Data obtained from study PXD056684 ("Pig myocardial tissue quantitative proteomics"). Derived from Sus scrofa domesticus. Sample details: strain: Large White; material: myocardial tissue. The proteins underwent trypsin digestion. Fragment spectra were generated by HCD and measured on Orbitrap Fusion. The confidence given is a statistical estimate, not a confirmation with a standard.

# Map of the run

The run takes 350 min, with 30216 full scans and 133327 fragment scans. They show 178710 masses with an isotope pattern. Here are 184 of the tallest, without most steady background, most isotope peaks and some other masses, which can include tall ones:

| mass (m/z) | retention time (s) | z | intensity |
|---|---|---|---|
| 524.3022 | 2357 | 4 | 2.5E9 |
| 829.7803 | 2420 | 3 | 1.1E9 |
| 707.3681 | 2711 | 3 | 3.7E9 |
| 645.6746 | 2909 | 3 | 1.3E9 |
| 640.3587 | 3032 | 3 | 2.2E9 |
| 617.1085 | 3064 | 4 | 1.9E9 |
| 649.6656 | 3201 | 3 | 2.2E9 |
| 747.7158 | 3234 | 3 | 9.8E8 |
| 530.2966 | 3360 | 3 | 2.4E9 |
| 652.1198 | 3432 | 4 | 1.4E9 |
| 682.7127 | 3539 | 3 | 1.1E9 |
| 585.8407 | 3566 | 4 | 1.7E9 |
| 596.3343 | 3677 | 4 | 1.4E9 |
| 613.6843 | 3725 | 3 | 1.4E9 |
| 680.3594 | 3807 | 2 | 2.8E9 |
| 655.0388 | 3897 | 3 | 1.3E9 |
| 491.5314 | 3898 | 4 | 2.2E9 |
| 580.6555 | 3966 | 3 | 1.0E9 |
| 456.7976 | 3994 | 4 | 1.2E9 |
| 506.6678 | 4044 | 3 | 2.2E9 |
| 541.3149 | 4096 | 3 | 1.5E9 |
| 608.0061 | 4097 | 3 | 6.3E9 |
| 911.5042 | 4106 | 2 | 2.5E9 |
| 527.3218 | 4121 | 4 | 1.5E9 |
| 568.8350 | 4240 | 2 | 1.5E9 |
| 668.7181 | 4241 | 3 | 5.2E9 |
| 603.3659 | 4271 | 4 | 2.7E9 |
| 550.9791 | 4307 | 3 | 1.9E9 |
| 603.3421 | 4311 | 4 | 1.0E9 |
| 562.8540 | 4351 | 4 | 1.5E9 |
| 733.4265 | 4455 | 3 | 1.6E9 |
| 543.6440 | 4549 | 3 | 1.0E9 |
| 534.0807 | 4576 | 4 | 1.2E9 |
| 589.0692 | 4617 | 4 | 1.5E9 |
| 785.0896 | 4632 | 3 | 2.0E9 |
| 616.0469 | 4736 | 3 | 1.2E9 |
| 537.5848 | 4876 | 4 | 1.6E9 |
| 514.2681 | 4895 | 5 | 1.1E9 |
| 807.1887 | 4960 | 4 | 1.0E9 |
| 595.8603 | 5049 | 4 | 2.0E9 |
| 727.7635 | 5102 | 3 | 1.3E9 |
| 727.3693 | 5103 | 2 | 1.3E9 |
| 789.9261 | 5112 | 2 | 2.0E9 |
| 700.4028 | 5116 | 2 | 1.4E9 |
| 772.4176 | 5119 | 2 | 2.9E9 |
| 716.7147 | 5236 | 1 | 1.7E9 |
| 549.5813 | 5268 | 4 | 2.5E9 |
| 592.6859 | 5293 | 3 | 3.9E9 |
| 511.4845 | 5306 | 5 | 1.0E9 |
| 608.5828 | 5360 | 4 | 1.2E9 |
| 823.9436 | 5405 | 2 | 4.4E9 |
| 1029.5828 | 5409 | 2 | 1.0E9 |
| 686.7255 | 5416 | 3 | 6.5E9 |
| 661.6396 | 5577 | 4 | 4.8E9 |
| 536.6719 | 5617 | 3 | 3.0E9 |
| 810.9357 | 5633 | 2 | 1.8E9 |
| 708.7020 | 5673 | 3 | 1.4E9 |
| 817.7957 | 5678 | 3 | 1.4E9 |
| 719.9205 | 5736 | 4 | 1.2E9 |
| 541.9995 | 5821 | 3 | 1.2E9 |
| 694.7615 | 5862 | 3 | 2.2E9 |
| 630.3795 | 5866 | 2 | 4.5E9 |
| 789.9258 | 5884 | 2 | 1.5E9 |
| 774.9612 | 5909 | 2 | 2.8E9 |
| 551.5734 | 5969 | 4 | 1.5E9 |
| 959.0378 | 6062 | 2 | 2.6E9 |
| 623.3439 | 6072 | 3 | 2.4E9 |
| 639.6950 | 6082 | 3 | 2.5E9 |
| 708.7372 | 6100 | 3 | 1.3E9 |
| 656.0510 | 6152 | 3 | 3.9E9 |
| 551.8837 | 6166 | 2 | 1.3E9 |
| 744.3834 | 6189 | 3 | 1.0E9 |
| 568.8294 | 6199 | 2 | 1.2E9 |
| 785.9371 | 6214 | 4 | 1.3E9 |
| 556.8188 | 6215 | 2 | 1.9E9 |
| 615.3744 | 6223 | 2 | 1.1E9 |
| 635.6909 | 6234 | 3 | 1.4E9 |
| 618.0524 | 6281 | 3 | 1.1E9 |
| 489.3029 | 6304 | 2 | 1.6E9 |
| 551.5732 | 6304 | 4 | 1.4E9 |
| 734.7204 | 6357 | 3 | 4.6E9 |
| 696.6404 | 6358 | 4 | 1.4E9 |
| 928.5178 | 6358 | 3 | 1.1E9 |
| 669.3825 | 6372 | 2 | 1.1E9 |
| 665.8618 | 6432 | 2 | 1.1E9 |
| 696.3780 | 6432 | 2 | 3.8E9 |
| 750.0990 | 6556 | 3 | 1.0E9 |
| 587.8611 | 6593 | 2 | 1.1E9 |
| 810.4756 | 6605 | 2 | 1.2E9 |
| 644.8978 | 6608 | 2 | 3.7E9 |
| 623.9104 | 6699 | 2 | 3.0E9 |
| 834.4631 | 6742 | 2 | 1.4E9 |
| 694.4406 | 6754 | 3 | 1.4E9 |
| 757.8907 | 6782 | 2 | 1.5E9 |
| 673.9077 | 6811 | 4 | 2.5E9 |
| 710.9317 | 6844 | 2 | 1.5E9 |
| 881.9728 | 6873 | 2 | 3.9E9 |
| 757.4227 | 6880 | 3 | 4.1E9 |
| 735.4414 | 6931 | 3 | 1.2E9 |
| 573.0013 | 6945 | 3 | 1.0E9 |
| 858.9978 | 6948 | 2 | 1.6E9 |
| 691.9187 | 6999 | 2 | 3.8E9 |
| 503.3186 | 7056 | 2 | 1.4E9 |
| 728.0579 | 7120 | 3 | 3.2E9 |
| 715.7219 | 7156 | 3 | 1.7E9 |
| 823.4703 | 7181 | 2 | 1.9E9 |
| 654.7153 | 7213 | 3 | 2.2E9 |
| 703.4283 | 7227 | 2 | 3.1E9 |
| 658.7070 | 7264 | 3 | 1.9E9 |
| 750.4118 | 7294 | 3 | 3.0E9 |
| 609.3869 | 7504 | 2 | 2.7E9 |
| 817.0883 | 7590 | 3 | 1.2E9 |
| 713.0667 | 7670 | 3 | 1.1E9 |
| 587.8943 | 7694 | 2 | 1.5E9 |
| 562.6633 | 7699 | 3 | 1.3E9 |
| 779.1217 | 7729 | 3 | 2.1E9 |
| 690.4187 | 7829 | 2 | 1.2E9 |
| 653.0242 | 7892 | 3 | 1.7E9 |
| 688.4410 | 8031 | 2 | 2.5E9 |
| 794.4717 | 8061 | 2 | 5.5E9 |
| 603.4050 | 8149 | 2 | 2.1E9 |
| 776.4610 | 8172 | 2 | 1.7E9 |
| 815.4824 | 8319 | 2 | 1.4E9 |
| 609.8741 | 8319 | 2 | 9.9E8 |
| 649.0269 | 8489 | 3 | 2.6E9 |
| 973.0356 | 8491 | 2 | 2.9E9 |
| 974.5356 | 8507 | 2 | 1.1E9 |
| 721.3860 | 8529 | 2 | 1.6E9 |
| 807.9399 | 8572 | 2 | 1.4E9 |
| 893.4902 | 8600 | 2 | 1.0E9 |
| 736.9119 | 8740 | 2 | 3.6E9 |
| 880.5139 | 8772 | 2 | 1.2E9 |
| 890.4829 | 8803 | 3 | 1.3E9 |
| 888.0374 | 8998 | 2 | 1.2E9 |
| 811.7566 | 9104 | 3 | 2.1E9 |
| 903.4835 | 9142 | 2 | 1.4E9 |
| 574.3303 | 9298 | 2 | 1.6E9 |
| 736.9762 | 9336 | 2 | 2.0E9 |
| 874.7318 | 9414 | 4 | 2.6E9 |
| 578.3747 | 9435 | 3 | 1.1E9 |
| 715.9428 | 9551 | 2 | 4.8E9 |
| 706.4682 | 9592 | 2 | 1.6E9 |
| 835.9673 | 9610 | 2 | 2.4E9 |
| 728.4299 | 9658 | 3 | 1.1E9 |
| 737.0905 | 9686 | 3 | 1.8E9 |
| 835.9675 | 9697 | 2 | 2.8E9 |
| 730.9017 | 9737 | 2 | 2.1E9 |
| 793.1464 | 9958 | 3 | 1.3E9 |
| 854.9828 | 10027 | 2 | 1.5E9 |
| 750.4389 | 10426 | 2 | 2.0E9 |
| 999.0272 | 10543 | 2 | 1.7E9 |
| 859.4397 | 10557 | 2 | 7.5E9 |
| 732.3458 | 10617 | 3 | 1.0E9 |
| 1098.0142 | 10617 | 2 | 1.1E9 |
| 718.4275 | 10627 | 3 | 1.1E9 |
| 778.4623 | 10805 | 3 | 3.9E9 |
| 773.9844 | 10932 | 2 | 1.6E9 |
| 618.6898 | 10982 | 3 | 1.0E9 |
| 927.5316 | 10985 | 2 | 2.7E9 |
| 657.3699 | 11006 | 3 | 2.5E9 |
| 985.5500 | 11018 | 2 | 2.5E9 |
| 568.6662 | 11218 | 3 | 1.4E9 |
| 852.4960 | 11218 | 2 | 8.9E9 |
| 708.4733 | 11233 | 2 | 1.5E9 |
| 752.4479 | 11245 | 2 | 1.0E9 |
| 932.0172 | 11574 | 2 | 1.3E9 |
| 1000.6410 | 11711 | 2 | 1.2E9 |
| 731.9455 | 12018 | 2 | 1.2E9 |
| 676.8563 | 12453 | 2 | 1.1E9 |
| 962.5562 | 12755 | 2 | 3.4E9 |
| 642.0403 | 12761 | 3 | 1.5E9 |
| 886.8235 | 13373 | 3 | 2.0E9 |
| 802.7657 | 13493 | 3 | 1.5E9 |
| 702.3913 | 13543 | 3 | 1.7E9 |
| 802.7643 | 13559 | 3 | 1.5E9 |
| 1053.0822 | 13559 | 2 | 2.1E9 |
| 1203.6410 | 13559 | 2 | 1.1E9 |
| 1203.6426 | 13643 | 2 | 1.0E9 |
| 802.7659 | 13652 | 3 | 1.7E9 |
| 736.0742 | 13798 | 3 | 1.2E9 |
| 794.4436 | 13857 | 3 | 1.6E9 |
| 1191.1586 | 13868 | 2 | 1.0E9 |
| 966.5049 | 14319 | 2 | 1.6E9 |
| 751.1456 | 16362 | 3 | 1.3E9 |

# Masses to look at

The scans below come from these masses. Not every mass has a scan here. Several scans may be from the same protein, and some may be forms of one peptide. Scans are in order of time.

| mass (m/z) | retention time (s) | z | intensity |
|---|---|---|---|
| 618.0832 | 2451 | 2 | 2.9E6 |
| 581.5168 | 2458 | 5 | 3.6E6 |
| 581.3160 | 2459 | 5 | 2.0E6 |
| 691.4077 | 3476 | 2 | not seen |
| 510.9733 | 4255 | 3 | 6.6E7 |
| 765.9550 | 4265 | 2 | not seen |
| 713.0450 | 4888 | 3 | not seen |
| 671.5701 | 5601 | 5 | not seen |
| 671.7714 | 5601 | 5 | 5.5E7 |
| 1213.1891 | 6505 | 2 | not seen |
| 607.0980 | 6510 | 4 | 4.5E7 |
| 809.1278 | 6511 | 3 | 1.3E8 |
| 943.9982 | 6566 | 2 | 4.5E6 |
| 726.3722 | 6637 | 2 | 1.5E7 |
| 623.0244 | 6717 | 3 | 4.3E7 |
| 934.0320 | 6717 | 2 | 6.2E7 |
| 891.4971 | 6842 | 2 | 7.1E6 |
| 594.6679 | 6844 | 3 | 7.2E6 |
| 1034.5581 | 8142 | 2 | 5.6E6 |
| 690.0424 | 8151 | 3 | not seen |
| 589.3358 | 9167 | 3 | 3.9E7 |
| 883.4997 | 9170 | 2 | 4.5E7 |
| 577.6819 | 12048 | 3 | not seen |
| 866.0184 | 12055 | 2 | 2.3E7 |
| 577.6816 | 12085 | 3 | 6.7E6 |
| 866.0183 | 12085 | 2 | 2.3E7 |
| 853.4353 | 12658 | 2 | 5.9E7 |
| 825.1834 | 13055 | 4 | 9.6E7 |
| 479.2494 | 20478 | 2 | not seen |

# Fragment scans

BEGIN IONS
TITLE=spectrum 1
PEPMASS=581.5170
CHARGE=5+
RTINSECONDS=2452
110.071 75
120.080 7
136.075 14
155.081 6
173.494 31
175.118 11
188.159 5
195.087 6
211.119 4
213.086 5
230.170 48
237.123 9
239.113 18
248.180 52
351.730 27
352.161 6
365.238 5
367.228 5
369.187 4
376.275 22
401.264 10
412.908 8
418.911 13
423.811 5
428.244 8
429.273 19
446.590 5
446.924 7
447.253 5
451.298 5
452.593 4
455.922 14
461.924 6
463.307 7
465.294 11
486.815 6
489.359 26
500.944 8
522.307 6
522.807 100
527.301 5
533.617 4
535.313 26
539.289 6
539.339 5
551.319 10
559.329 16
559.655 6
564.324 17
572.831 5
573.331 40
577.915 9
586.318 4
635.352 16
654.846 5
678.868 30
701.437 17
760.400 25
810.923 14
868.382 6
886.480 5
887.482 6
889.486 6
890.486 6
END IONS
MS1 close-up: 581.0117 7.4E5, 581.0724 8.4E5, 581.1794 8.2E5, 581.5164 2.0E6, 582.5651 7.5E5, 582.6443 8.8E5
Explained peaks: 376.275 -> y_1+ +K(+229.16), 489.359 -> y_2+ +I, 701.437 -> y_4+ +PD, 429.273 -> y_5++ +R, 535.313 -> y_7++ +PD, 635.352 -> y_9++ +AE, 678.868 -> y_10++ +S, 760.400 -> y_11++ +Y, 810.923 -> y_12++ +T, 351.730 -> b_2++ +(+229.16)-K(+229.16)D, 401.264 -> b_3++ +V, 465.294 -> b_4++ +Q, 522.807 -> b_5++ +D, 573.331 -> b_6++ +T, 428.244 -> b_7+++ +H, 461.924 -> b_8+++ +T, 564.324 -> b_6-H2O++, 577.915 -> p-NH3^5, 211.119 -> int(TH-CO), 213.086 -> int(PD), 239.113 -> int(TH), 369.187 -> int(PDR), 110.071 -> imm(H), 136.075 -> imm(Y), 230.170 -> intact tag
Assignment: (+229.16)-K(+229.16)DVQDTHTYSAEPDRPDIK(+229.16) at M+1
Reliability: secure
From: Nebulette isoform 1 (A0A480EV78)

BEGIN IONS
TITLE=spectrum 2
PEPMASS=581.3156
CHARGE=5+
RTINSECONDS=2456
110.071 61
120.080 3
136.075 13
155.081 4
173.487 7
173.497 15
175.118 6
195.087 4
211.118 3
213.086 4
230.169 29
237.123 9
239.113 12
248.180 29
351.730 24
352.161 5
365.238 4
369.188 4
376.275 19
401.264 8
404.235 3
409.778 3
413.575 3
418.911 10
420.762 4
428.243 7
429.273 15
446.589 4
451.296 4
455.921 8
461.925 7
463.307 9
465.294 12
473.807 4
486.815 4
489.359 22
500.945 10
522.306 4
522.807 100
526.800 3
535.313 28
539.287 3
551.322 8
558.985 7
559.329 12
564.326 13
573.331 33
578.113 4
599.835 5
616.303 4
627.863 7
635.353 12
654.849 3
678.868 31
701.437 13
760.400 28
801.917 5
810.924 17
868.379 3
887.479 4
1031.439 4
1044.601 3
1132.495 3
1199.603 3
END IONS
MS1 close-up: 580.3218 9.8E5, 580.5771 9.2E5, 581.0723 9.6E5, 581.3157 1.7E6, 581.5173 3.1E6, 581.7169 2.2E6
Explained peaks: 376.275 -> y_1+ +K(+229.16), 489.359 -> y_2+ +I, 701.437 -> y_4+ +PD, 429.273 -> y_5++ +R, 535.313 -> y_7++ +PD, 599.835 -> y_8++ +E, 635.353 -> y_9++ +A, 678.868 -> y_10++ +S, 760.400 -> y_11++ +Y, 810.924 -> y_12++ +T, 351.730 -> b_2++ +(+229.16)-K(+229.16)D, 401.264 -> b_3++ +V, 465.294 -> b_4++ +Q, 1044.601 -> b_5+ +D, 522.807 -> b_5++, 573.331 -> b_6++ +T, 428.243 -> b_7+++ +H, 461.925 -> b_8+++ +T, 420.762 -> y_5-NH3++, 526.800 -> y_7-NH3++, 801.917 -> y_12-H2O++, 564.326 -> b_6-H2O++, 211.118 -> int(TH-CO), 213.086 -> int(PD), 239.113 -> int(TH), 369.188 -> int(PDR), 110.071 -> imm(H), 136.075 -> imm(Y), 230.169 -> intact tag
Assignment: (+229.16)-K(+229.16)DVQDTHTYSAEPDRPDIK(+229.16)
Reliability: secure
From: Nebulette isoform 1 (A0A480EV78)

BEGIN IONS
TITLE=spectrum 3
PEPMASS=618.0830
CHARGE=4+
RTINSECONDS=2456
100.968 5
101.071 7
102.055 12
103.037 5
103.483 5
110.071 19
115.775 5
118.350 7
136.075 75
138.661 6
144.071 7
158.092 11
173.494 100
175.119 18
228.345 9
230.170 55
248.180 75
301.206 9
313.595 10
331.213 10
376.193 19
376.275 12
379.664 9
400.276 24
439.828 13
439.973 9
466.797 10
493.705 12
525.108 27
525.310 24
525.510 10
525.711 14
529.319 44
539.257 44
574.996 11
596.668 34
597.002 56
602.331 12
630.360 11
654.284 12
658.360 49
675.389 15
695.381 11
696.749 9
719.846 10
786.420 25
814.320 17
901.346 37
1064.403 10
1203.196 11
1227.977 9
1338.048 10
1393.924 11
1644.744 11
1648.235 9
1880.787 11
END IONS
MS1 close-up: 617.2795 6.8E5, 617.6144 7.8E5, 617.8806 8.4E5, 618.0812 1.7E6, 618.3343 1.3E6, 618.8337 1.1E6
Explained peaks: -
Assignment: unidentified

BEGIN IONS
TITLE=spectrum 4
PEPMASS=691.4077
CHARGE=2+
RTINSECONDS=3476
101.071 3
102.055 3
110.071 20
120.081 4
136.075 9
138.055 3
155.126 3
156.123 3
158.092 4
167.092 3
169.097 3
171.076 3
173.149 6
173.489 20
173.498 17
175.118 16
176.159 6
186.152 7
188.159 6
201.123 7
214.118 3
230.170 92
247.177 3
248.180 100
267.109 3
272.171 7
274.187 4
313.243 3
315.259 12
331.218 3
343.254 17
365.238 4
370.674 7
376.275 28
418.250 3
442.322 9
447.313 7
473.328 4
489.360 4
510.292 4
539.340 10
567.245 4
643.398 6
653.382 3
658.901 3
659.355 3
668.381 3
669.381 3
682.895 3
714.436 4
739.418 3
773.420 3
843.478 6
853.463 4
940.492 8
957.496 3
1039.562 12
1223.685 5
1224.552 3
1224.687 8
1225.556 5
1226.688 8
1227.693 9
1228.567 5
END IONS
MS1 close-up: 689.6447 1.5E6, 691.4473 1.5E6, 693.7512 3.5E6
Explained peaks: 376.275 -> y_1+ +K(+229.16), 539.340 -> y_2+ +Y, 668.381 -> y_3+ +E, 739.418 -> y_4+ +A, 853.463 -> y_5+ +N, 940.492 -> y_6+ +S, 1039.562 -> y_7+ +V, 343.254 -> b_1+ +(+229.16)-I, 442.322 -> b_2+ +V, 643.398 -> b_4+ +SN, 714.436 -> b_5+ +A, 843.478 -> b_6+ +E, 315.259 -> a_1+, 682.895 -> p-NH3++, 102.055 -> imm(E), 136.075 -> imm(Y), 230.170 -> intact tag
Assignment: (+229.16)-IVSNAEYK(+229.16)
Reliability: secure
From: Nebulette isoform 1 (A0A480EV78)

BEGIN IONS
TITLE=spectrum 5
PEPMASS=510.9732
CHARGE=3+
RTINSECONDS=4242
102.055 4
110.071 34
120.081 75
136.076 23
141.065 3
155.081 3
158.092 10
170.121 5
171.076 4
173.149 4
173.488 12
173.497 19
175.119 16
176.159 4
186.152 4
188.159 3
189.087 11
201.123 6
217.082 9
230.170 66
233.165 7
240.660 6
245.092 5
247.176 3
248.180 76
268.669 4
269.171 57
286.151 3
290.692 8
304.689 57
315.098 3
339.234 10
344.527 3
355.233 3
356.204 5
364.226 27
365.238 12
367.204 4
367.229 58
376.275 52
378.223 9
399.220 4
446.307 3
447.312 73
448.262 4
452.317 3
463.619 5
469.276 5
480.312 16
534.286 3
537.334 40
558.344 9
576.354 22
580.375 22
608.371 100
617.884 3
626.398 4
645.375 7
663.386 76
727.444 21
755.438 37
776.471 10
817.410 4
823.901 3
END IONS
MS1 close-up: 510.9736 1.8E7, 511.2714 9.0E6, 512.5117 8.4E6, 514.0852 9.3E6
Explained peaks: 376.275 -> y_1+ +K(+229.16), 447.312 -> y_2+ +A, 576.354 -> y_3+ +E, 663.386 -> y_4+ +S, 776.471 -> y_5+ +I, 367.229 -> b_1+ +(+229.16)-H, 480.312 -> b_2+ +I, 240.660 -> b_2++, 537.334 -> b_3+ +G, 269.171 -> b_3++, 608.371 -> b_4+ +A, 304.689 -> b_4++, 755.438 -> b_5+ +F, 378.223 -> b_5++, 558.344 -> y_3-H2O+, 645.375 -> y_4-H2O+, 469.276 -> b_7-H2O++, 339.234 -> a_1+, 452.317 -> a_2+, 580.375 -> a_4+, 727.444 -> a_5+, 189.087 -> int(SE-CO), 201.123 -> int(IS), 217.082 -> int(SE), 102.055 -> imm(E), 110.071 -> imm(H), 120.081 -> imm(F), 230.170 -> intact tag
Assignment: (+229.16)-HIGAFISEAK(+229.16)
Reliability: secure
From: Nebulette isoform 1 (A0A480EV78)

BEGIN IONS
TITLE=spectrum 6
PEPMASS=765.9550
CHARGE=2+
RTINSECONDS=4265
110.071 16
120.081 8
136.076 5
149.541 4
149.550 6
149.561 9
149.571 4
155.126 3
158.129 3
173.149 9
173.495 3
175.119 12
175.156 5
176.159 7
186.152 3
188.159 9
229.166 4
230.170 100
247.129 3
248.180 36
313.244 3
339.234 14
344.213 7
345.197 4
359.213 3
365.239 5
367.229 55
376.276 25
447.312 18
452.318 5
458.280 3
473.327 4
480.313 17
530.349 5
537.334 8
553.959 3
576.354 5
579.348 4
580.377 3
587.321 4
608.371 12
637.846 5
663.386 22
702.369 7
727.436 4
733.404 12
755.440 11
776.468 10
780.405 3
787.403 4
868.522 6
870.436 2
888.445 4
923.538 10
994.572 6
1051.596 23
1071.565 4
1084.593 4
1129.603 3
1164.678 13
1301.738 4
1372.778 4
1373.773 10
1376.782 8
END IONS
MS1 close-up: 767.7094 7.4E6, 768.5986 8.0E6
The same neutral mass as scan 5, in a different charge state and at about the same time. Shared peaks include that scan's b_3+, b_4+, b_5+, y_1+, y_2+, y_3+, y_4+ and y_5+.
Explained peaks: 376.276 -> y_1+ +K(+229.16), 447.312 -> y_2+ +A, 576.354 -> y_3+ +E, 663.386 -> y_4+ +S, 776.468 -> y_5+ +I, 923.538 -> y_6+ +F, 994.572 -> y_7+ +A, 1051.596 -> y_8+ +G, 1164.678 -> y_9+ +I, 367.229 -> b_1+ +(+229.16)-H, 480.313 -> b_2+ +I, 537.334 -> b_3+ +G, 608.371 -> b_4+ +A, 755.440 -> b_5+ +F, 868.522 -> b_6+ +I, 1084.593 -> b_8+ +SE, 339.234 -> a_1+, 452.318 -> a_2+, 580.377 -> a_4+, 110.071 -> imm(H), 120.081 -> imm(F), 230.170 -> intact tag
Assignment: (+229.16)-HIGAFISEAK(+229.16)
Reliability: secure
From: Nebulette isoform 1 (A0A480EV78)

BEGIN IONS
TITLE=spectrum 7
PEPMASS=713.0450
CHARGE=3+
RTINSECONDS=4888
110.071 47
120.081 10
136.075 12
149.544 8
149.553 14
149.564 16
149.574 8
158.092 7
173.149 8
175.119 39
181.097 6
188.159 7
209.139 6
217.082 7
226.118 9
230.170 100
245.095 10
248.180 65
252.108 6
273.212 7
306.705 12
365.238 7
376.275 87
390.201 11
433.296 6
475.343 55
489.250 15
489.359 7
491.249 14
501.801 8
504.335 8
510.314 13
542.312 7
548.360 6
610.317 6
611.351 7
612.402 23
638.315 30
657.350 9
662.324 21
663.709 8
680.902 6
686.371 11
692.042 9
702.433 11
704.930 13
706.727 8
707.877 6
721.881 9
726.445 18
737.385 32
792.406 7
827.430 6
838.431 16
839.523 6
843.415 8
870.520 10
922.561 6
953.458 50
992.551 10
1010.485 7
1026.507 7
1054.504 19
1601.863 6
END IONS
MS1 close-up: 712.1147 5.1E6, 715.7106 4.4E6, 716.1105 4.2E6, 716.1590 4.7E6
Explained peaks: 376.275 -> y_1+ +K(+229.16), 475.343 -> y_2+ +V, 612.402 -> y_3+ +H, 306.705 -> y_3++, 726.445 -> y_4+ +N, 839.523 -> y_5+ +L, 542.312 -> y_7++ +PM(+15.99), 390.201 -> b_1+ +(+229.16)-C(+57.02), 491.249 -> b_2+ +T, 638.315 -> b_3+ +F, 737.385 -> b_4+ +V, 838.431 -> b_5+ +T, 953.458 -> b_6+ +D, 1054.504 -> b_7+ +T, 922.561 -> y_6-CH4SO+, 510.314 -> y_7-CH4SO++, 610.317 -> a_3+, 1026.507 -> a_7+, 217.082 -> int(TD), 245.095 -> int(PM(+15.99)), 252.108 -> int(NH), 110.071 -> imm(H), 120.081 -> imm(F), 230.170 -> intact tag
Assignment: (+229.16)-C(+57.02)TFVTDTPM(+15.99)LNHVK(+229.16)
Reliability: secure
From: Nebulette isoform 1 (A0A480EV78)

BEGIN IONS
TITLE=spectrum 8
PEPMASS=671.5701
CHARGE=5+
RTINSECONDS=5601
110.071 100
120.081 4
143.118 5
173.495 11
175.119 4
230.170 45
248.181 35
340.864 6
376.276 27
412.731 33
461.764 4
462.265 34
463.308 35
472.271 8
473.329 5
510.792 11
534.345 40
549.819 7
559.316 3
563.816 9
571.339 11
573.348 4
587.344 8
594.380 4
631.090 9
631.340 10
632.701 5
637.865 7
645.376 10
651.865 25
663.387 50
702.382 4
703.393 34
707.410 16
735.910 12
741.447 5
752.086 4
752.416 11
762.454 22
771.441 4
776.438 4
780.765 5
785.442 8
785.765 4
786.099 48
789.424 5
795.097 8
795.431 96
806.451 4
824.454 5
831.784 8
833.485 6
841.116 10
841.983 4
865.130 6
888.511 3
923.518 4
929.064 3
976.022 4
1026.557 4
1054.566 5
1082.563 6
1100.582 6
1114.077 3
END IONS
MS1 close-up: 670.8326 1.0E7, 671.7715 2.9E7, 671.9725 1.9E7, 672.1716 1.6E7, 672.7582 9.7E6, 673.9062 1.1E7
Explained peaks: 376.276 -> y_1+ +K(+229.16), 463.308 -> y_2+ +S, 534.345 -> y_3+ +A, 663.387 -> y_4+ +E, 762.454 -> y_5+ +V, 833.485 -> y_6+ +A, 1026.557 -> y_17++, 472.271 -> b_3+ +(+229.16)-GQG, 571.339 -> b_4+ +V, 702.382 -> b_5+ +M, 587.344 -> b_7++ +NK(+229.16), 651.865 -> b_8++ +E, 735.910 -> b_10++ +PA, 785.442 -> b_11++ +V, 841.983 -> b_12++ +I, 632.701 -> b_14+++ +GR, 703.393 -> b_16+++ +PD, 752.416 -> b_17+++ +F, 795.431 -> b_18+++ +E, 841.116 -> b_19+++ +H, 645.376 -> y_4-H2O+, 1082.563 -> y_8-NH3+, 776.438 -> b_11-H2O++, 110.071 -> imm(H), 120.081 -> imm(F), 230.170 -> intact tag
Assignment: (+229.16)-GQGVMNK(+229.16)EPAVIGRPDFEHAVEASK(+229.16)
Reliability: secure
From: Nebulette isoform 1 (A0A480EV78)

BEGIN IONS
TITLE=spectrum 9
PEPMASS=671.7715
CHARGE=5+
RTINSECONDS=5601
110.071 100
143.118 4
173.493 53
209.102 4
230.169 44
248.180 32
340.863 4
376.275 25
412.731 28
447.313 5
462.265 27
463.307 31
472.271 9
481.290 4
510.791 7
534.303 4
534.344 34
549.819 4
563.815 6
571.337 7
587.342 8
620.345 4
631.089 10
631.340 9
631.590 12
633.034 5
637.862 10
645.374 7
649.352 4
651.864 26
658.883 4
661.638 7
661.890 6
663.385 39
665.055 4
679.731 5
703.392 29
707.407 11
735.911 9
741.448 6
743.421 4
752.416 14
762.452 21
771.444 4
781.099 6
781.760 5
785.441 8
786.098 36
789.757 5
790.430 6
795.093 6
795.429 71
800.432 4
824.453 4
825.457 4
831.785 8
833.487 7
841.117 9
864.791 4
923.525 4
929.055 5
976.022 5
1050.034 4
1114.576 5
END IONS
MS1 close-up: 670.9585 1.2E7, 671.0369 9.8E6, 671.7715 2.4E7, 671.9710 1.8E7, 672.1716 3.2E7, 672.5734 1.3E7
Explained peaks: 376.275 -> y_1+ +K(+229.16), 463.307 -> y_2+ +S, 534.344 -> y_3+ +A, 663.385 -> y_4+ +E, 762.452 -> y_5+ +V, 833.487 -> y_6+ +A, 472.271 -> b_3+ +(+229.16)-GQG, 571.337 -> b_4+ +V, 587.342 -> b_7++ +MNK(+229.16), 651.864 -> b_8++ +E, 735.911 -> b_10++ +PA, 785.441 -> b_11++ +V, 665.055 -> b_15+++, 703.392 -> b_16+++ +D, 752.416 -> b_17+++ +F, 795.429 -> b_18+++ +E, 841.117 -> b_19+++ +H, 864.791 -> b_20+++ +A, 645.374 -> y_4-H2O+, 209.102 -> int(HA), 110.071 -> imm(H), 230.169 -> intact tag
Assignment: (+229.16)-GQGVMNK(+229.16)EPAVIGRPDFEHAVEASK(+229.16) at M+1
Reliability: secure
From: Nebulette isoform 1 (A0A480EV78)

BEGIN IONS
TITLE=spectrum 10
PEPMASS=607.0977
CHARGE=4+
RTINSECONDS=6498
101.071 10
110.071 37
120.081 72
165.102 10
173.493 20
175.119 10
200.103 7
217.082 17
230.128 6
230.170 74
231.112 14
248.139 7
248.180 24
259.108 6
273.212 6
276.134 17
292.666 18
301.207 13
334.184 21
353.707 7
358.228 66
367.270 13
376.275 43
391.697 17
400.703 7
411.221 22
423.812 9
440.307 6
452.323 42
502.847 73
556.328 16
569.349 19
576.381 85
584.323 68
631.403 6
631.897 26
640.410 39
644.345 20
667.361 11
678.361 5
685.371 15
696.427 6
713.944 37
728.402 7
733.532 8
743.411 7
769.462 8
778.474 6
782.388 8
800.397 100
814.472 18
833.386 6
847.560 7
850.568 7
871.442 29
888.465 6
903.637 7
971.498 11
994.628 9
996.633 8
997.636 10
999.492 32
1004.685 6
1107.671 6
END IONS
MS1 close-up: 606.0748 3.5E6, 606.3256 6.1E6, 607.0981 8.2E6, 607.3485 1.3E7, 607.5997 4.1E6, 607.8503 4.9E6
Explained peaks: 376.275 -> y_1+ +K(+229.16), 733.532 -> y_2+ +K(+229.16), 367.270 -> y_2++, 423.812 -> y_3++ +I, 903.637 -> y_4+ +G, 452.323 -> y_4++, 1004.685 -> y_5+ +T, 502.847 -> y_5++, 576.381 -> y_6++ +F, 640.410 -> y_7++ +Q, 713.944 -> y_8++ +F, 301.207 -> b_1+ +(+229.16)-A, 358.228 -> b_2+ +G, 584.323 -> b_4+ +PE, 685.371 -> b_5+ +T, 800.397 -> b_6+ +D, 871.442 -> b_7+ +A, 999.492 -> b_8+ +Q, 631.403 -> y_7-H2O++, 631.897 -> y_7-NH3++, 769.462 -> y_9-NH3++, 667.361 -> b_5-H2O+, 782.388 -> b_6-H2O+, 273.212 -> a_1+, 556.328 -> a_4+, 971.498 -> a_8+, 200.103 -> int(AQ), 217.082 -> int(TD), 248.139 -> int(QF-CO), 276.134 -> int(QF), 101.071 -> imm(Q), 120.081 -> imm(F), 230.170 -> intact tag
Assignment: (+229.16)-AGPETDAQFQFTGIK(+229.16)K(+229.16)
Reliability: secure
From: ATP synthase membrane subunit k (ATP5MK, A0A4X1TN07)

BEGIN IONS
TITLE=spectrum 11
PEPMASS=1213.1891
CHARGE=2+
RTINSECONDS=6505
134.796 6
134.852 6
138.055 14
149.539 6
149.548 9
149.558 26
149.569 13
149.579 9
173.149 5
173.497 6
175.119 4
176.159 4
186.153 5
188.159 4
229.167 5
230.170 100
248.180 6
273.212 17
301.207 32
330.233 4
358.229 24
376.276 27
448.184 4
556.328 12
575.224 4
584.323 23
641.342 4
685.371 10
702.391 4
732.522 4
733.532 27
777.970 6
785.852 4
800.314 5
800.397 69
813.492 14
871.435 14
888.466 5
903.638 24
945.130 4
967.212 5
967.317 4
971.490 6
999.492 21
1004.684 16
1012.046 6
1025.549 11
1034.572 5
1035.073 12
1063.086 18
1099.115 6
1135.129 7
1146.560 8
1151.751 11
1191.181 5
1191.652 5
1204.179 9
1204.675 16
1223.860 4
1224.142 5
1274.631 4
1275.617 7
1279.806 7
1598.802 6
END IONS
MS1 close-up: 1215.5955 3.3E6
Same neutral mass as scan 10, in a different charge state and at about the same time. Shared peaks include scan 10's b_5+, b_6+, b_7+, b_8+, y_1+, y_2+, y_4+ and y_5+.
Explained peaks: 376.276 -> y_1+ +K(+229.16), 733.532 -> y_2+ +K(+229.16), 903.638 -> y_4+ +GI, 1004.684 -> y_5+ +T, 1151.751 -> y_6+ +F, 1279.806 -> y_7+ +Q, 777.970 -> y_9++ +QF, 813.492 -> y_10++ +A, 1034.572 -> y_14++, 1063.086 -> y_15++ +G, 301.207 -> b_1+ +(+229.16)-A, 358.229 -> b_2+ +G, 584.323 -> b_4+ +PE, 685.371 -> b_5+ +T, 800.397 -> b_6+ +D, 871.435 -> b_7+ +A, 999.492 -> b_8+ +Q, 1146.560 -> b_9+ +F, 1025.549 -> b_15++, 273.212 -> a_1+, 330.233 -> a_2+, 556.328 -> a_4+, 1204.179 -> p-H2O++, 1204.675 -> p-NH3++, 230.170 -> intact tag, 1035.073 -> y_14++ isotope
Assignment: (+229.16)-AGPETDAQFQFTGIK(+229.16)K(+229.16)
Reliability: secure
From: ATP synthase membrane subunit k (ATP5MK, A0A4X1TN07)

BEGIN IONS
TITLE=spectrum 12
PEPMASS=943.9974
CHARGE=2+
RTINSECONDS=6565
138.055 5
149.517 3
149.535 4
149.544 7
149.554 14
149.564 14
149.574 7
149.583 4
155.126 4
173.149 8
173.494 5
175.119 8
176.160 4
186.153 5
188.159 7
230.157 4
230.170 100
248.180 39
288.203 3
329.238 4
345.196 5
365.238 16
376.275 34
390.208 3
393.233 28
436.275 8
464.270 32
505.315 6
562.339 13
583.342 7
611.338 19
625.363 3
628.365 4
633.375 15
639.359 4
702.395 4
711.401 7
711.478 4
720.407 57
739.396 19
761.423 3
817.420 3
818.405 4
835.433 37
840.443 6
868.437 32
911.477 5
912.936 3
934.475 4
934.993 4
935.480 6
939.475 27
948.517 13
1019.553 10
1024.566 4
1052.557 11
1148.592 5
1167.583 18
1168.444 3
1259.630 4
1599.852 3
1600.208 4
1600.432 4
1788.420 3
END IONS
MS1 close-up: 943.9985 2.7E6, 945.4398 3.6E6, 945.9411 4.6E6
Explained peaks: 376.275 -> y_1+ +K(+229.16), 505.315 -> y_2+ +E, 562.339 -> y_3+ +G, 633.375 -> y_4+ +A, 720.407 -> y_5+ +S, 835.433 -> y_6+ +N(+0.98), 948.517 -> y_7+ +L, 1019.553 -> y_8+ +A, 1148.592 -> y_9+ +E, 393.233 -> b_1+ +(+229.16)-Y, 464.270 -> b_2+ +A, 611.338 -> b_3+ +F, 739.396 -> b_4+ +Q, 868.437 -> b_5+ +E, 939.475 -> b_6+ +A, 1052.557 -> b_7+ +L, 1167.583 -> b_8+ +N(+0.98), 702.395 -> y_5-H2O+, 817.420 -> y_6-H2O+, 818.405 -> y_6-NH3+, 1259.630 -> y_10-NH3+, 365.238 -> a_1+, 436.275 -> a_2+, 583.342 -> a_3+, 711.401 -> a_4+, 840.443 -> a_5+, 911.477 -> a_6+, 1024.566 -> a_7+, 934.993 -> p-H2O++, 935.480 -> p-NH3++, 230.170 -> intact tag
Assignment: (+229.16)-YAFQEALN(+0.98)SAGEK(+229.16)
Reliability: secure
From: Thioredoxin (TXN, P82460)

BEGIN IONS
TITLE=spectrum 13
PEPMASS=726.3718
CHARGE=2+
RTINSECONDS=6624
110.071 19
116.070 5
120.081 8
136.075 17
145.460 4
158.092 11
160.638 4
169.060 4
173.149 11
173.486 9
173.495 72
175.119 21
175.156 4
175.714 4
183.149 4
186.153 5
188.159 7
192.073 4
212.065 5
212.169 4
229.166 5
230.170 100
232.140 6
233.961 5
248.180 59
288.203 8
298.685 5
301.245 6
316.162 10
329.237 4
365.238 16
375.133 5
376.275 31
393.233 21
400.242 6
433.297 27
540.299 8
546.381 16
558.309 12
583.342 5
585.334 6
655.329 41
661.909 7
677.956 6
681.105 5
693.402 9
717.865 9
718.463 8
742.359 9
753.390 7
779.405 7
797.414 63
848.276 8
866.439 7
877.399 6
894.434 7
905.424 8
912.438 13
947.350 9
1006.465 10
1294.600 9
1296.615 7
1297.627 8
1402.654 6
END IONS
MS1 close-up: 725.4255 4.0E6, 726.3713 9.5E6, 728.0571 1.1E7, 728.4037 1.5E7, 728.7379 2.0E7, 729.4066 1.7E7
Explained peaks: 175.119 -> y_1+ +R, 232.140 -> y_2+ +G, 797.414 -> y_7+, 912.438 -> y_8+ +N(+0.98), 393.233 -> b_1+ +(+229.16)-Y, 540.299 -> b_2+ +F, 655.329 -> b_3+ +N(+0.98), 742.359 -> b_4+ +S, 905.424 -> b_5+ +Y, 1006.465 -> b_6+ +T, 158.092 -> y_1-NH3+, 316.162 -> y_3-NH3+, 779.405 -> y_7-H2O+, 894.434 -> y_8-H2O+, 365.238 -> a_1+, 717.865 -> p-NH3++, 120.081 -> imm(F), 136.075 -> imm(Y), 230.170 -> intact tag
Assignment: (+229.16)-YFN(+0.98)SYTLTGR
Reliability: secure
From: ATP synthase membrane subunit k (ATP5MK, A0A4X1TN07)

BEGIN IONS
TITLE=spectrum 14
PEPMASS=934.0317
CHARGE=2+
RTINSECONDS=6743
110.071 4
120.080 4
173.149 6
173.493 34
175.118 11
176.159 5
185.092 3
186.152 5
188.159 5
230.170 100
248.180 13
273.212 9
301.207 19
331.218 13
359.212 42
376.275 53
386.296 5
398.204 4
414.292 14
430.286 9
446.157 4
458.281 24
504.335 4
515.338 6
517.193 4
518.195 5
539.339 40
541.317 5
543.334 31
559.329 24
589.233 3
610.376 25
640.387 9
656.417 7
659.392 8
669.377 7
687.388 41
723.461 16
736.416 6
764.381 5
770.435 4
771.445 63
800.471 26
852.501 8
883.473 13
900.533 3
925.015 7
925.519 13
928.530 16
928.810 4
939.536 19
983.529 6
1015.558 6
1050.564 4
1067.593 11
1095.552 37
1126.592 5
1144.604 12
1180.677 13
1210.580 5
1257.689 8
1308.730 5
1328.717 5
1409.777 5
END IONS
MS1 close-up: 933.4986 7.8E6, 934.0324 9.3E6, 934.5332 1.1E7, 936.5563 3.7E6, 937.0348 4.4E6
Explained peaks: 376.275 -> y_1+ +K(+229.16), 539.339 -> y_2+ +Y, 610.376 -> y_3+ +A, 723.461 -> y_4+ +I, 852.501 -> y_5+ +E, 939.536 -> y_6+ +S, 1067.593 -> y_7+ +Q, 1180.677 -> y_8+ +L, 1308.730 -> y_9+ +Q, 1409.777 -> y_10+ +T, 359.212 -> b_1+ +(+229.16)-E, 458.281 -> b_2+ +V, 559.329 -> b_3+ +T, 687.388 -> b_4+ +Q, 800.471 -> b_5+ +L, 928.530 -> b_6+ +Q, 1015.558 -> b_7+ +S, 1144.604 -> b_8+ +E, 1257.689 -> b_9+ +I, 1328.717 -> b_10+ +A, 1050.564 -> y_7-NH3+, 541.317 -> b_3-H2O+, 669.377 -> b_4-H2O+, 1126.592 -> b_8-H2O+, 331.218 -> a_1+, 430.286 -> a_2+, 659.392 -> a_4+, 900.533 -> a_6+, 925.519 -> p-NH3++, 230.170 -> intact tag
Assignment: (+229.16)-EVTQLQSEIAYK(+229.16)
Reliability: secure
From: Nebulette isoform 1 (A0A480EV78)
Another precursor seems to contribute: (+229.16)-ALELDPDNETYK(+229.16), charge 2, m/z 933.50; its peaks: 414.292 -> b_2+, 543.334 -> b_3+, 640.387 -> y_3+, 656.417 -> b_4+, 771.445 -> b_5+, 883.473 -> y_5+, 983.529 -> b_7+, 1095.552 -> y_7+, 1210.580 -> y_8+

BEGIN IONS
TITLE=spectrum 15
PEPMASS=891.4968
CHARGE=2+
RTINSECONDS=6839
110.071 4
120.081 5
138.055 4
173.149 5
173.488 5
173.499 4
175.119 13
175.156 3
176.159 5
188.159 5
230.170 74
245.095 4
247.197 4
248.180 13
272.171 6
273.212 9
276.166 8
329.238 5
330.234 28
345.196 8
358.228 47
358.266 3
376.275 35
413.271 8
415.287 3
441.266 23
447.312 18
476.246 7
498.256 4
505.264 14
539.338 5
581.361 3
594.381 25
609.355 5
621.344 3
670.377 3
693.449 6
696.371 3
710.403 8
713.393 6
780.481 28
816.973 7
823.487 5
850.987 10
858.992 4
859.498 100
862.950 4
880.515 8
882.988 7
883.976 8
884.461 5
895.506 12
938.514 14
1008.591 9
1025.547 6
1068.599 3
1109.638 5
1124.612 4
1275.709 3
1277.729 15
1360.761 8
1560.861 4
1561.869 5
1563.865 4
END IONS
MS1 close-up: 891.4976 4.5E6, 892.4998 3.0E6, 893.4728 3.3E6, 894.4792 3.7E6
Explained peaks: 376.275 -> y_1+ +K(+229.16), 447.312 -> y_2+ +A, 594.381 -> y_3+ +F, 693.449 -> y_4+ +V, 780.481 -> y_5+ +S, 895.506 -> y_6+ +D, 1008.591 -> y_7+ +I, 1109.638 -> y_8+ +T, 1277.729 -> y_10+ +PA, 358.228 -> b_1+ +(+229.16)-Q, 505.264 -> b_2+ +M(+15.99), 358.266 -> y_1-H2O+, 1360.761 -> y_11-CH4SO+, 441.266 -> b_2-CH4SO+, 609.355 -> b_4-CH4SO+, 710.403 -> b_5-CH4SO+, 823.487 -> b_6-CH4SO+, 938.514 -> b_7-CH4SO+, 1025.547 -> b_8-CH4SO+, 1124.612 -> b_9-CH4SO+, 330.234 -> a_1+, 859.498 -> p-CH4SO++, 882.988 -> p-NH3++, 498.256 -> int(PATID), 120.081 -> imm(F), 230.170 -> intact tag
Assignment: (+229.16)-QM(+15.99)PATIDSVFAK(+229.16)
Reliability: secure
From: Nebulette isoform 1 (A0A480EV78)

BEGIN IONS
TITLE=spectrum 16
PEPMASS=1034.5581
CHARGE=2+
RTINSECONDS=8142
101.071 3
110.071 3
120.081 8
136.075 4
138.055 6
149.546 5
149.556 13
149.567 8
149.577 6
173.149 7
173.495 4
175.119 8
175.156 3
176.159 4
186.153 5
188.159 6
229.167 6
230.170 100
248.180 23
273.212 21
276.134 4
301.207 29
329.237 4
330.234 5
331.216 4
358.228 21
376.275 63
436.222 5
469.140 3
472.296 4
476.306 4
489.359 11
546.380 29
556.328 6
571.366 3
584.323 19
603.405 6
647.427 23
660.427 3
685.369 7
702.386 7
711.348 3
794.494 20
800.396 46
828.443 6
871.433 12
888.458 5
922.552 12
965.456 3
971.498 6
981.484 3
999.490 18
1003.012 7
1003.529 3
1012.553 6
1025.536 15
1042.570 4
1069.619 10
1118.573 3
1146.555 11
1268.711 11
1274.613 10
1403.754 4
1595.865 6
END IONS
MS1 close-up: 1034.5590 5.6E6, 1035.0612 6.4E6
Against scan 10, the neutral mass is about 357.26 Da lighter. Shared peaks include that scan's b_1+, b_2+, b_4+, b_5+, b_6+, b_7+, b_8+ and y_1+. Shifted by that mass: scan 10's y_4+ to 546.380 (y_3+ here), y_5+ to 647.427 (y_4+ here).
Explained peaks: 376.275 -> y_1+ +K(+229.16), 489.359 -> y_2+ +I, 546.380 -> y_3+ +G, 647.427 -> y_4+ +T, 794.494 -> y_5+ +F, 922.552 -> y_6+ +Q, 1069.619 -> y_7+ +F, 1268.711 -> y_9+ +AQ, 301.207 -> b_1+ +(+229.16)-A, 358.228 -> b_2+ +G, 584.323 -> b_4+ +PE, 685.369 -> b_5+ +T, 800.396 -> b_6+ +D, 871.433 -> b_7+ +A, 999.490 -> b_8+ +Q, 1146.555 -> b_9+ +F, 1274.613 -> b_10+ +Q, 981.484 -> b_8-H2O+, 273.212 -> a_1+, 330.234 -> a_2+, 556.328 -> a_4+, 971.498 -> a_8+, 276.134 -> int(QF), 101.071 -> imm(Q), 120.081 -> imm(F), 230.170 -> intact tag
Assignment: (+229.16)-AGPETDAQFQFTGIK(+229.16)
Reliability: secure
From: ATP synthase membrane subunit k (ATP5MK, A0A4X1TN07)

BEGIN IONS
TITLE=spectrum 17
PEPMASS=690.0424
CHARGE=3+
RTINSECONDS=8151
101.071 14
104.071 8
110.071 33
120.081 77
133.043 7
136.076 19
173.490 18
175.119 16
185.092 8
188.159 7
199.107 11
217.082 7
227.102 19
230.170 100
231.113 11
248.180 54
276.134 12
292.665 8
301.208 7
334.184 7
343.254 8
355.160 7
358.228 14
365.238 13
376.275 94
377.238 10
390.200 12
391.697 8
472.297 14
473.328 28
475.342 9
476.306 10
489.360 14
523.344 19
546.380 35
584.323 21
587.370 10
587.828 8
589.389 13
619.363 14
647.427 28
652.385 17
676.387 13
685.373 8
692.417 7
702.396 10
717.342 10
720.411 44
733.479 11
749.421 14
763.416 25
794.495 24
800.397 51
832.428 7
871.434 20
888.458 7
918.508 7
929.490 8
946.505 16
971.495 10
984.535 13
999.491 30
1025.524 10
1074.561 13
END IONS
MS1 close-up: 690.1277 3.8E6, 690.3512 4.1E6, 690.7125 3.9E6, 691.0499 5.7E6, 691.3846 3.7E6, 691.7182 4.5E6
The same neutral mass as scan 16, at another charge and at about the same time. The peaks in common include that scan's b_6+, b_7+, b_8+, y_1+, y_2+, y_3+, y_4+ and y_5+.
Explained peaks: 376.275 -> y_1+ +K(+229.16), 489.360 -> y_2+ +I, 546.380 -> y_3+ +G, 647.427 -> y_4+ +T, 794.495 -> y_5+ +F, 301.208 -> b_1+ +(+229.16)-A, 358.228 -> b_2+ +G, 584.323 -> b_4+ +PE, 685.373 -> b_5+ +T, 800.397 -> b_6+ +D, 871.434 -> b_7+ +A, 999.491 -> b_8+ +Q, 971.495 -> a_8+, 101.071 -> imm(Q), 120.081 -> imm(F), 230.170 -> intact tag
Assignment: (+229.16)-AGPETDAQFQFTGIK(+229.16)
Reliability: secure
From: ATP synthase membrane subunit k (ATP5MK, A0A4X1TN07)

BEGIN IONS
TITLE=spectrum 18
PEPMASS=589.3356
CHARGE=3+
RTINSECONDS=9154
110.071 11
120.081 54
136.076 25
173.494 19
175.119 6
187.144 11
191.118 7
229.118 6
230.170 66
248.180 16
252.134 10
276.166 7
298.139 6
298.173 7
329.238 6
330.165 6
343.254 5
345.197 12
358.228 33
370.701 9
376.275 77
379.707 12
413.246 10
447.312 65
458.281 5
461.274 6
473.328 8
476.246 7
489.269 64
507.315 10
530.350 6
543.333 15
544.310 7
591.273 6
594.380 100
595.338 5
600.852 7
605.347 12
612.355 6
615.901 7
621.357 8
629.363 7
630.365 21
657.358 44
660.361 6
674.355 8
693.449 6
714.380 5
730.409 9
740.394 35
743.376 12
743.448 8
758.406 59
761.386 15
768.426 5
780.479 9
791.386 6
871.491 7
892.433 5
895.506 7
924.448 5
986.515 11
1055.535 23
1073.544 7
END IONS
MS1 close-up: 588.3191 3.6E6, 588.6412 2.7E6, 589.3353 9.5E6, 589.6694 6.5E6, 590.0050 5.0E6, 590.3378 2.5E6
Relative to scan 15, the neutral mass is about 15.99 Da lighter. The peaks in common include scan 15's b_1+, y_1+, y_2+, y_3+, y_4+, y_5+ and y_6+. Shifted by that mass: that scan's b_2+ to 489.269.
Explained peaks: 376.275 -> y_1+ +K(+229.16), 447.312 -> y_2+ +A, 594.380 -> y_3+ +F, 693.449 -> y_4+ +V, 780.479 -> y_5+ +S, 895.506 -> y_6+ +D, 358.228 -> b_1+ +(+229.16)-Q, 489.269 -> b_2+ +M, 657.358 -> b_4+ +PA, 758.406 -> b_5+ +T, 871.491 -> b_6+ +I, 986.515 -> b_7+ +D, 1073.544 -> b_8+ +S, 630.365 -> y_10-H2O++, 740.394 -> b_5-H2O+, 1055.535 -> b_8-H2O+, 461.274 -> a_2+, 629.363 -> a_4+, 730.409 -> a_5+, 229.118 -> int(ID), 330.165 -> int(TID), 120.081 -> imm(F), 230.170 -> intact tag
Assignment: (+229.16)-QMPATIDSVFAK(+229.16)
Reliability: secure
From: Nebulette isoform 1 (A0A480EV78)
Another precursor seems to contribute: (+229.16)-VVDSLQTSLDAETR, charge 3, m/z 588.32; its peaks: 175.119 -> y_1+, 276.166 -> y_2+, 476.246 -> y_4+, 543.333 -> b_3+, 591.273 -> y_5+, 743.448 -> b_5+, 791.386 -> y_7+, 892.433 -> y_8+

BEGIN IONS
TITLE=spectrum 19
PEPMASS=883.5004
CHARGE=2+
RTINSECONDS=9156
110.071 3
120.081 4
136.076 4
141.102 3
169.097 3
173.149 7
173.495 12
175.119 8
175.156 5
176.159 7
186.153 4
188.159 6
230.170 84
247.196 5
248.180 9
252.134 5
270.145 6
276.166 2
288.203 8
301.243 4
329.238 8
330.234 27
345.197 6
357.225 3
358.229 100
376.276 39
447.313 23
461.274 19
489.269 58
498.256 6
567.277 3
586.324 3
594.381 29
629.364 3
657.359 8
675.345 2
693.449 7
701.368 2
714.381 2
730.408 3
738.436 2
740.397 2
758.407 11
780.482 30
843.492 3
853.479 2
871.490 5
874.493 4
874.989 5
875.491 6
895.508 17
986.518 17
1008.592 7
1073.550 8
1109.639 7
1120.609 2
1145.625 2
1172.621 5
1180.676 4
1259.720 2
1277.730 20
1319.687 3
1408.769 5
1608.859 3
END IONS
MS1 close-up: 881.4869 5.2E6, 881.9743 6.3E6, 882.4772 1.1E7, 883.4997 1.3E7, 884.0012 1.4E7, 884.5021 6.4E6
The same neutral mass as scan 18, in a different charge state and at about the same time. Recurring here: that scan's b_7+, b_8+, y_1+, y_2+, y_3+, y_4+, y_5+ and y_6+.
Explained peaks: 376.276 -> y_1+ +K(+229.16), 447.313 -> y_2+ +A, 594.381 -> y_3+ +F, 693.449 -> y_4+ +V, 780.482 -> y_5+ +S, 895.508 -> y_6+ +D, 1008.592 -> y_7+ +I, 1109.639 -> y_8+ +T, 1180.676 -> y_9+ +A, 1277.730 -> y_10+ +P, 1408.769 -> y_11+ +M, 358.229 -> b_1+ +(+229.16)-Q, 489.269 -> b_2+ +M, 586.324 -> b_3+ +P, 657.359 -> b_4+ +A, 758.407 -> b_5+ +T, 871.490 -> b_6+ +I, 986.518 -> b_7+ +D, 1073.550 -> b_8+ +S, 1172.621 -> b_9+ +V, 1319.687 -> b_10+ +F, 1259.720 -> y_10-H2O+, 740.397 -> b_5-H2O+, 853.479 -> b_6-H2O+, 330.234 -> a_1+, 461.274 -> a_2+, 629.364 -> a_4+, 730.408 -> a_5+, 843.492 -> a_6+, 874.493 -> p-H2O++, 874.989 -> p-NH3++, 141.102 -> int(PA-CO), 169.097 -> int(PA), 252.134 -> int(PAT-H2O), 270.145 -> int(PAT), 498.256 -> int(PATID), 120.081 -> imm(F), 230.170 -> intact tag, 875.491 -> p-NH3++ isotope
Assignment: (+229.16)-QMPATIDSVFAK(+229.16)
Reliability: secure
From: Nebulette isoform 1 (A0A480EV78)

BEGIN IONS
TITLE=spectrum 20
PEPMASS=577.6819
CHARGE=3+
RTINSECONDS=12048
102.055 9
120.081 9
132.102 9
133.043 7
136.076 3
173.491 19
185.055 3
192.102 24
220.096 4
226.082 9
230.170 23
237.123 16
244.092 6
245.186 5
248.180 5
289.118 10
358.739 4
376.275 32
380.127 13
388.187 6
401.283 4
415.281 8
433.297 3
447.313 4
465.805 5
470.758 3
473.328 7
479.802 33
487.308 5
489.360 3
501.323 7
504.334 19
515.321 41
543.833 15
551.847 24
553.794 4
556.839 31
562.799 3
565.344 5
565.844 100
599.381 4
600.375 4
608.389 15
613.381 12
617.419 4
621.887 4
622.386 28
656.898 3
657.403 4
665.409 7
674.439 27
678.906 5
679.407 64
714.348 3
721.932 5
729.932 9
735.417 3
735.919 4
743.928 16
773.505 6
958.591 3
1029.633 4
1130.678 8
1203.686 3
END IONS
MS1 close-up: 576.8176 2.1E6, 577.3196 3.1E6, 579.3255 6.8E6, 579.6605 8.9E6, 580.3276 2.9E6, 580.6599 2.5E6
Explained peaks: 132.102 -> y_1+ +I, 245.186 -> y_2+ +L, 358.739 -> b_2++ +(+229.16)-EK(+229.16), 415.281 -> b_3++ +L, 958.591 -> b_4+ +E, 479.802 -> b_4++, 1029.633 -> b_5+ +A, 515.321 -> b_5++, 1130.678 -> b_6+ +T, 565.844 -> b_6++, 622.386 -> b_7++ +I, 679.407 -> b_8++ +N, 743.928 -> b_9++ +E, 556.839 -> b_6-H2O++, 613.381 -> b_7-H2O++, 735.417 -> b_9-NH3++, 226.082 -> int(NE-H2O), 244.092 -> int(NE), 102.055 -> imm(E), 230.170 -> intact tag, 735.919 -> b_9-NH3++ isotope
Assignment: (+229.16)-EK(+229.16)LEATINELI
Reliability: secure
From: Thioredoxin (TXN, P82460)

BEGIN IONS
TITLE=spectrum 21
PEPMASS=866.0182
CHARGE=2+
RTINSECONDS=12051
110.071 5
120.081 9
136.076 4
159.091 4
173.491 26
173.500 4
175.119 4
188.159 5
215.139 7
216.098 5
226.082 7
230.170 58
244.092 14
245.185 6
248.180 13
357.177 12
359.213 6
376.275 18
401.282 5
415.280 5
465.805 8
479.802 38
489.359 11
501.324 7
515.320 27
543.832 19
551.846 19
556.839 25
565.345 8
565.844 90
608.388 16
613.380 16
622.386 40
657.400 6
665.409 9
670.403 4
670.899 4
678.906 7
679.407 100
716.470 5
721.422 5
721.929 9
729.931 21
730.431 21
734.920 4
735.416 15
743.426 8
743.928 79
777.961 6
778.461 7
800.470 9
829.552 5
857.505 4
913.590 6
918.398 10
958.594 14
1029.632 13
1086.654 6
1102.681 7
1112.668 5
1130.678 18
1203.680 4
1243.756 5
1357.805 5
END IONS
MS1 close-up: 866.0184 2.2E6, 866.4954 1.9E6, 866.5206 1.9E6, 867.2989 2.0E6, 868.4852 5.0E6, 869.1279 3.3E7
The same neutral mass as scan 20, at another charge and at about the same time. The peaks in common include that scan's b_5+, b_5++, b_6+, b_6++, b_7++, b_8++, b_9++ and y_2+.
Explained peaks: 245.185 -> y_2+ +LI, 359.213 -> b_1+ +(+229.16)-E, 716.470 -> b_2+ +K(+229.16), 829.552 -> b_3+ +L, 958.594 -> b_4+ +E, 1029.632 -> b_5+ +A, 515.320 -> b_5++, 1130.678 -> b_6+ +T, 565.844 -> b_6++, 1243.756 -> b_7+ +I, 622.386 -> b_7++, 1357.805 -> b_8+ +N, 679.407 -> b_8++, 743.928 -> b_9++ +E, 800.470 -> b_10++ +L, 1112.668 -> b_6-H2O+, 556.839 -> b_6-H2O++, 613.380 -> b_7-H2O++, 670.403 -> b_8-H2O++, 670.899 -> b_8-NH3++, 734.920 -> b_9-H2O++, 735.416 -> b_9-NH3++, 1102.681 -> a_6+, 857.505 -> p-NH3++, 215.139 -> int(TI), 216.098 -> int(NE-CO), 226.082 -> int(NE-H2O), 244.092 -> int(NE), 357.177 -> int(INE), 230.170 -> intact tag
Assignment: (+229.16)-EK(+229.16)LEATINELI
Reliability: secure
From: Thioredoxin (TXN, P82460)

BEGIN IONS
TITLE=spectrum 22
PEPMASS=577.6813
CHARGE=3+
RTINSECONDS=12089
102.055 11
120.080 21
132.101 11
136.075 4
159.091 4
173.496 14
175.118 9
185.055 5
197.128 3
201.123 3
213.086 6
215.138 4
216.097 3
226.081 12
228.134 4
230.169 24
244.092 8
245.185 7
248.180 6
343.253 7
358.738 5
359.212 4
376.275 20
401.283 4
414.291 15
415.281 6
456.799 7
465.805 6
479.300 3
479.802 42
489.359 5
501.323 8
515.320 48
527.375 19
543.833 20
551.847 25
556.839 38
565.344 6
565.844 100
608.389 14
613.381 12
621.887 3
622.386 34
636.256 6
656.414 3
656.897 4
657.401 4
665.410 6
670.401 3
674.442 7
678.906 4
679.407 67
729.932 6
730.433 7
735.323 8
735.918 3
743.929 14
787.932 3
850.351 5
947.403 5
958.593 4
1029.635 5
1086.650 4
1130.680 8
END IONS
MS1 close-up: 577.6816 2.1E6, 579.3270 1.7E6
Same neutral mass as scan 21, in a different charge state. Shared peaks include scan 21's b_5+, b_5++, b_6+, b_6++, b_7++, b_8++, b_9++ and y_2+.
Explained peaks: 132.101 -> y_1+ +I, 245.185 -> y_2+ +L, 359.212 -> b_1+ +(+229.16)-E, 358.738 -> b_2++ +K(+229.16), 415.281 -> b_3++ +L, 958.593 -> b_4+ +E, 479.802 -> b_4++, 1029.635 -> b_5+ +A, 515.320 -> b_5++, 1130.680 -> b_6+ +T, 565.844 -> b_6++, 622.386 -> b_7++ +I, 679.407 -> b_8++ +N, 743.929 -> b_9++ +E, 556.839 -> b_6-H2O++, 613.381 -> b_7-H2O++, 670.401 -> b_8-H2O++, 197.128 -> int(TI-H2O), 215.138 -> int(TI), 216.097 -> int(NE-CO), 226.081 -> int(NE-H2O), 228.134 -> int(IN), 244.092 -> int(NE), 102.055 -> imm(E), 230.169 -> intact tag
Assignment: (+229.16)-EK(+229.16)LEATINELI
Reliability: secure
From: Thioredoxin (TXN, P82460)

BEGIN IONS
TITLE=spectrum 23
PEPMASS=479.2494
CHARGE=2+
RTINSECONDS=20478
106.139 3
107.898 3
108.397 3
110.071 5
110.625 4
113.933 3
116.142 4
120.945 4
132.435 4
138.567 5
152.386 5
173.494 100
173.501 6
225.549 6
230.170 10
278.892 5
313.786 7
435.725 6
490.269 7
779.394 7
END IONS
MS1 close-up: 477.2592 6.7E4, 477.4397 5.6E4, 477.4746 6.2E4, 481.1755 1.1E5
Explained peaks: -
Assignment: none found

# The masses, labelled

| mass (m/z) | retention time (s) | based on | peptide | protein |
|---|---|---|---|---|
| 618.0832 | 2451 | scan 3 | unassigned | - |
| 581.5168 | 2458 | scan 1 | (+229.16)-K(+229.16)DVQDTHTYSAEPDRPDIK(+229.16) at M+1 | Nebulette isoform 1 (A0A480EV78) |
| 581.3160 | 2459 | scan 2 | (+229.16)-K(+229.16)DVQDTHTYSAEPDRPDIK(+229.16) | Nebulette isoform 1 (A0A480EV78) |
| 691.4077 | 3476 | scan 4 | (+229.16)-IVSNAEYK(+229.16) | Nebulette isoform 1 (A0A480EV78) |
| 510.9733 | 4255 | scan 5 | (+229.16)-HIGAFISEAK(+229.16) | Nebulette isoform 1 (A0A480EV78) |
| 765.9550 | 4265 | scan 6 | (+229.16)-HIGAFISEAK(+229.16) | Nebulette isoform 1 (A0A480EV78) |
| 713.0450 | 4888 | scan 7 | (+229.16)-C(+57.02)TFVTDTPM(+15.99)LNHVK(+229.16) | Nebulette isoform 1 (A0A480EV78) |
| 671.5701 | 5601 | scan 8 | (+229.16)-GQGVMNK(+229.16)EPAVIGRPDFEHAVEASK(+229.16) | Nebulette isoform 1 (A0A480EV78) |
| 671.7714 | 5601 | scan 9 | (+229.16)-GQGVMNK(+229.16)EPAVIGRPDFEHAVEASK(+229.16) at M+1 | Nebulette isoform 1 (A0A480EV78) |
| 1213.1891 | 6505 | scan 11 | (+229.16)-AGPETDAQFQFTGIK(+229.16)K(+229.16) | ATP5MK |
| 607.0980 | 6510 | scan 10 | (+229.16)-AGPETDAQFQFTGIK(+229.16)K(+229.16) | ATP5MK |
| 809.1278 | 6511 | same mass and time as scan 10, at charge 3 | (+229.16)-AGPETDAQFQFTGIK(+229.16)K(+229.16) | ATP5MK |
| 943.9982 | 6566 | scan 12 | (+229.16)-YAFQEALN(+0.98)SAGEK(+229.16) | TXN |
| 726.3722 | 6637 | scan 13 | (+229.16)-YFN(+0.98)SYTLTGR | ATP5MK |
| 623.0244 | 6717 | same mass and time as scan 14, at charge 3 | (+229.16)-EVTQLQSEIAYK(+229.16) | Nebulette isoform 1 (A0A480EV78) |
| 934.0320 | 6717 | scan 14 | (+229.16)-EVTQLQSEIAYK(+229.16) | Nebulette isoform 1 (A0A480EV78) |
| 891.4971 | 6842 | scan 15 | (+229.16)-QM(+15.99)PATIDSVFAK(+229.16) | Nebulette isoform 1 (A0A480EV78) |
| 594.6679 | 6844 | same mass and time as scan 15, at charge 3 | (+229.16)-QM(+15.99)PATIDSVFAK(+229.16) | Nebulette isoform 1 (A0A480EV78) |
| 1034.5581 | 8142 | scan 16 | (+229.16)-AGPETDAQFQFTGIK(+229.16) | ATP5MK |
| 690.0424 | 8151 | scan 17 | (+229.16)-AGPETDAQFQFTGIK(+229.16) | ATP5MK |
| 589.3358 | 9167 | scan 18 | (+229.16)-QMPATIDSVFAK(+229.16) | Nebulette isoform 1 (A0A480EV78) |
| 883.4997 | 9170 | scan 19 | (+229.16)-QMPATIDSVFAK(+229.16) | Nebulette isoform 1 (A0A480EV78) |
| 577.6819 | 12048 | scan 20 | (+229.16)-EK(+229.16)LEATINELI | TXN |
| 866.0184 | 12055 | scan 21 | (+229.16)-EK(+229.16)LEATINELI | TXN |
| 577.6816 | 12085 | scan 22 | (+229.16)-EK(+229.16)LEATINELI | TXN |
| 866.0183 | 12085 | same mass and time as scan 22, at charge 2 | (+229.16)-EK(+229.16)LEATINELI | TXN |
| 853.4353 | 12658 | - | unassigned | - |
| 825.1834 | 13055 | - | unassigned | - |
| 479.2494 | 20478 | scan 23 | unassigned | - |

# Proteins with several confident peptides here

- Scans 1, 2, 4, 5, 6, 7, 8, 9, 14, 15, 18 and 19: 7 peptides of Nebulette isoform 1 (A0A480EV78). These scans cover residues 65-88, 104-127, 165-183, 191-198 and 200-224 of its 1013 residues.
- Scans 10, 11, 13, 16 and 17: 3 peptides of ATP synthase membrane subunit k (ATP5MK, A0A4X1TN07). These scans cover residues 2-27 of its 58 residues.
- Scans 12, 20, 21 and 22: 2 peptides of Thioredoxin (TXN, P82460). These scans cover residues 9-21 and 95-105 of its 105 residues.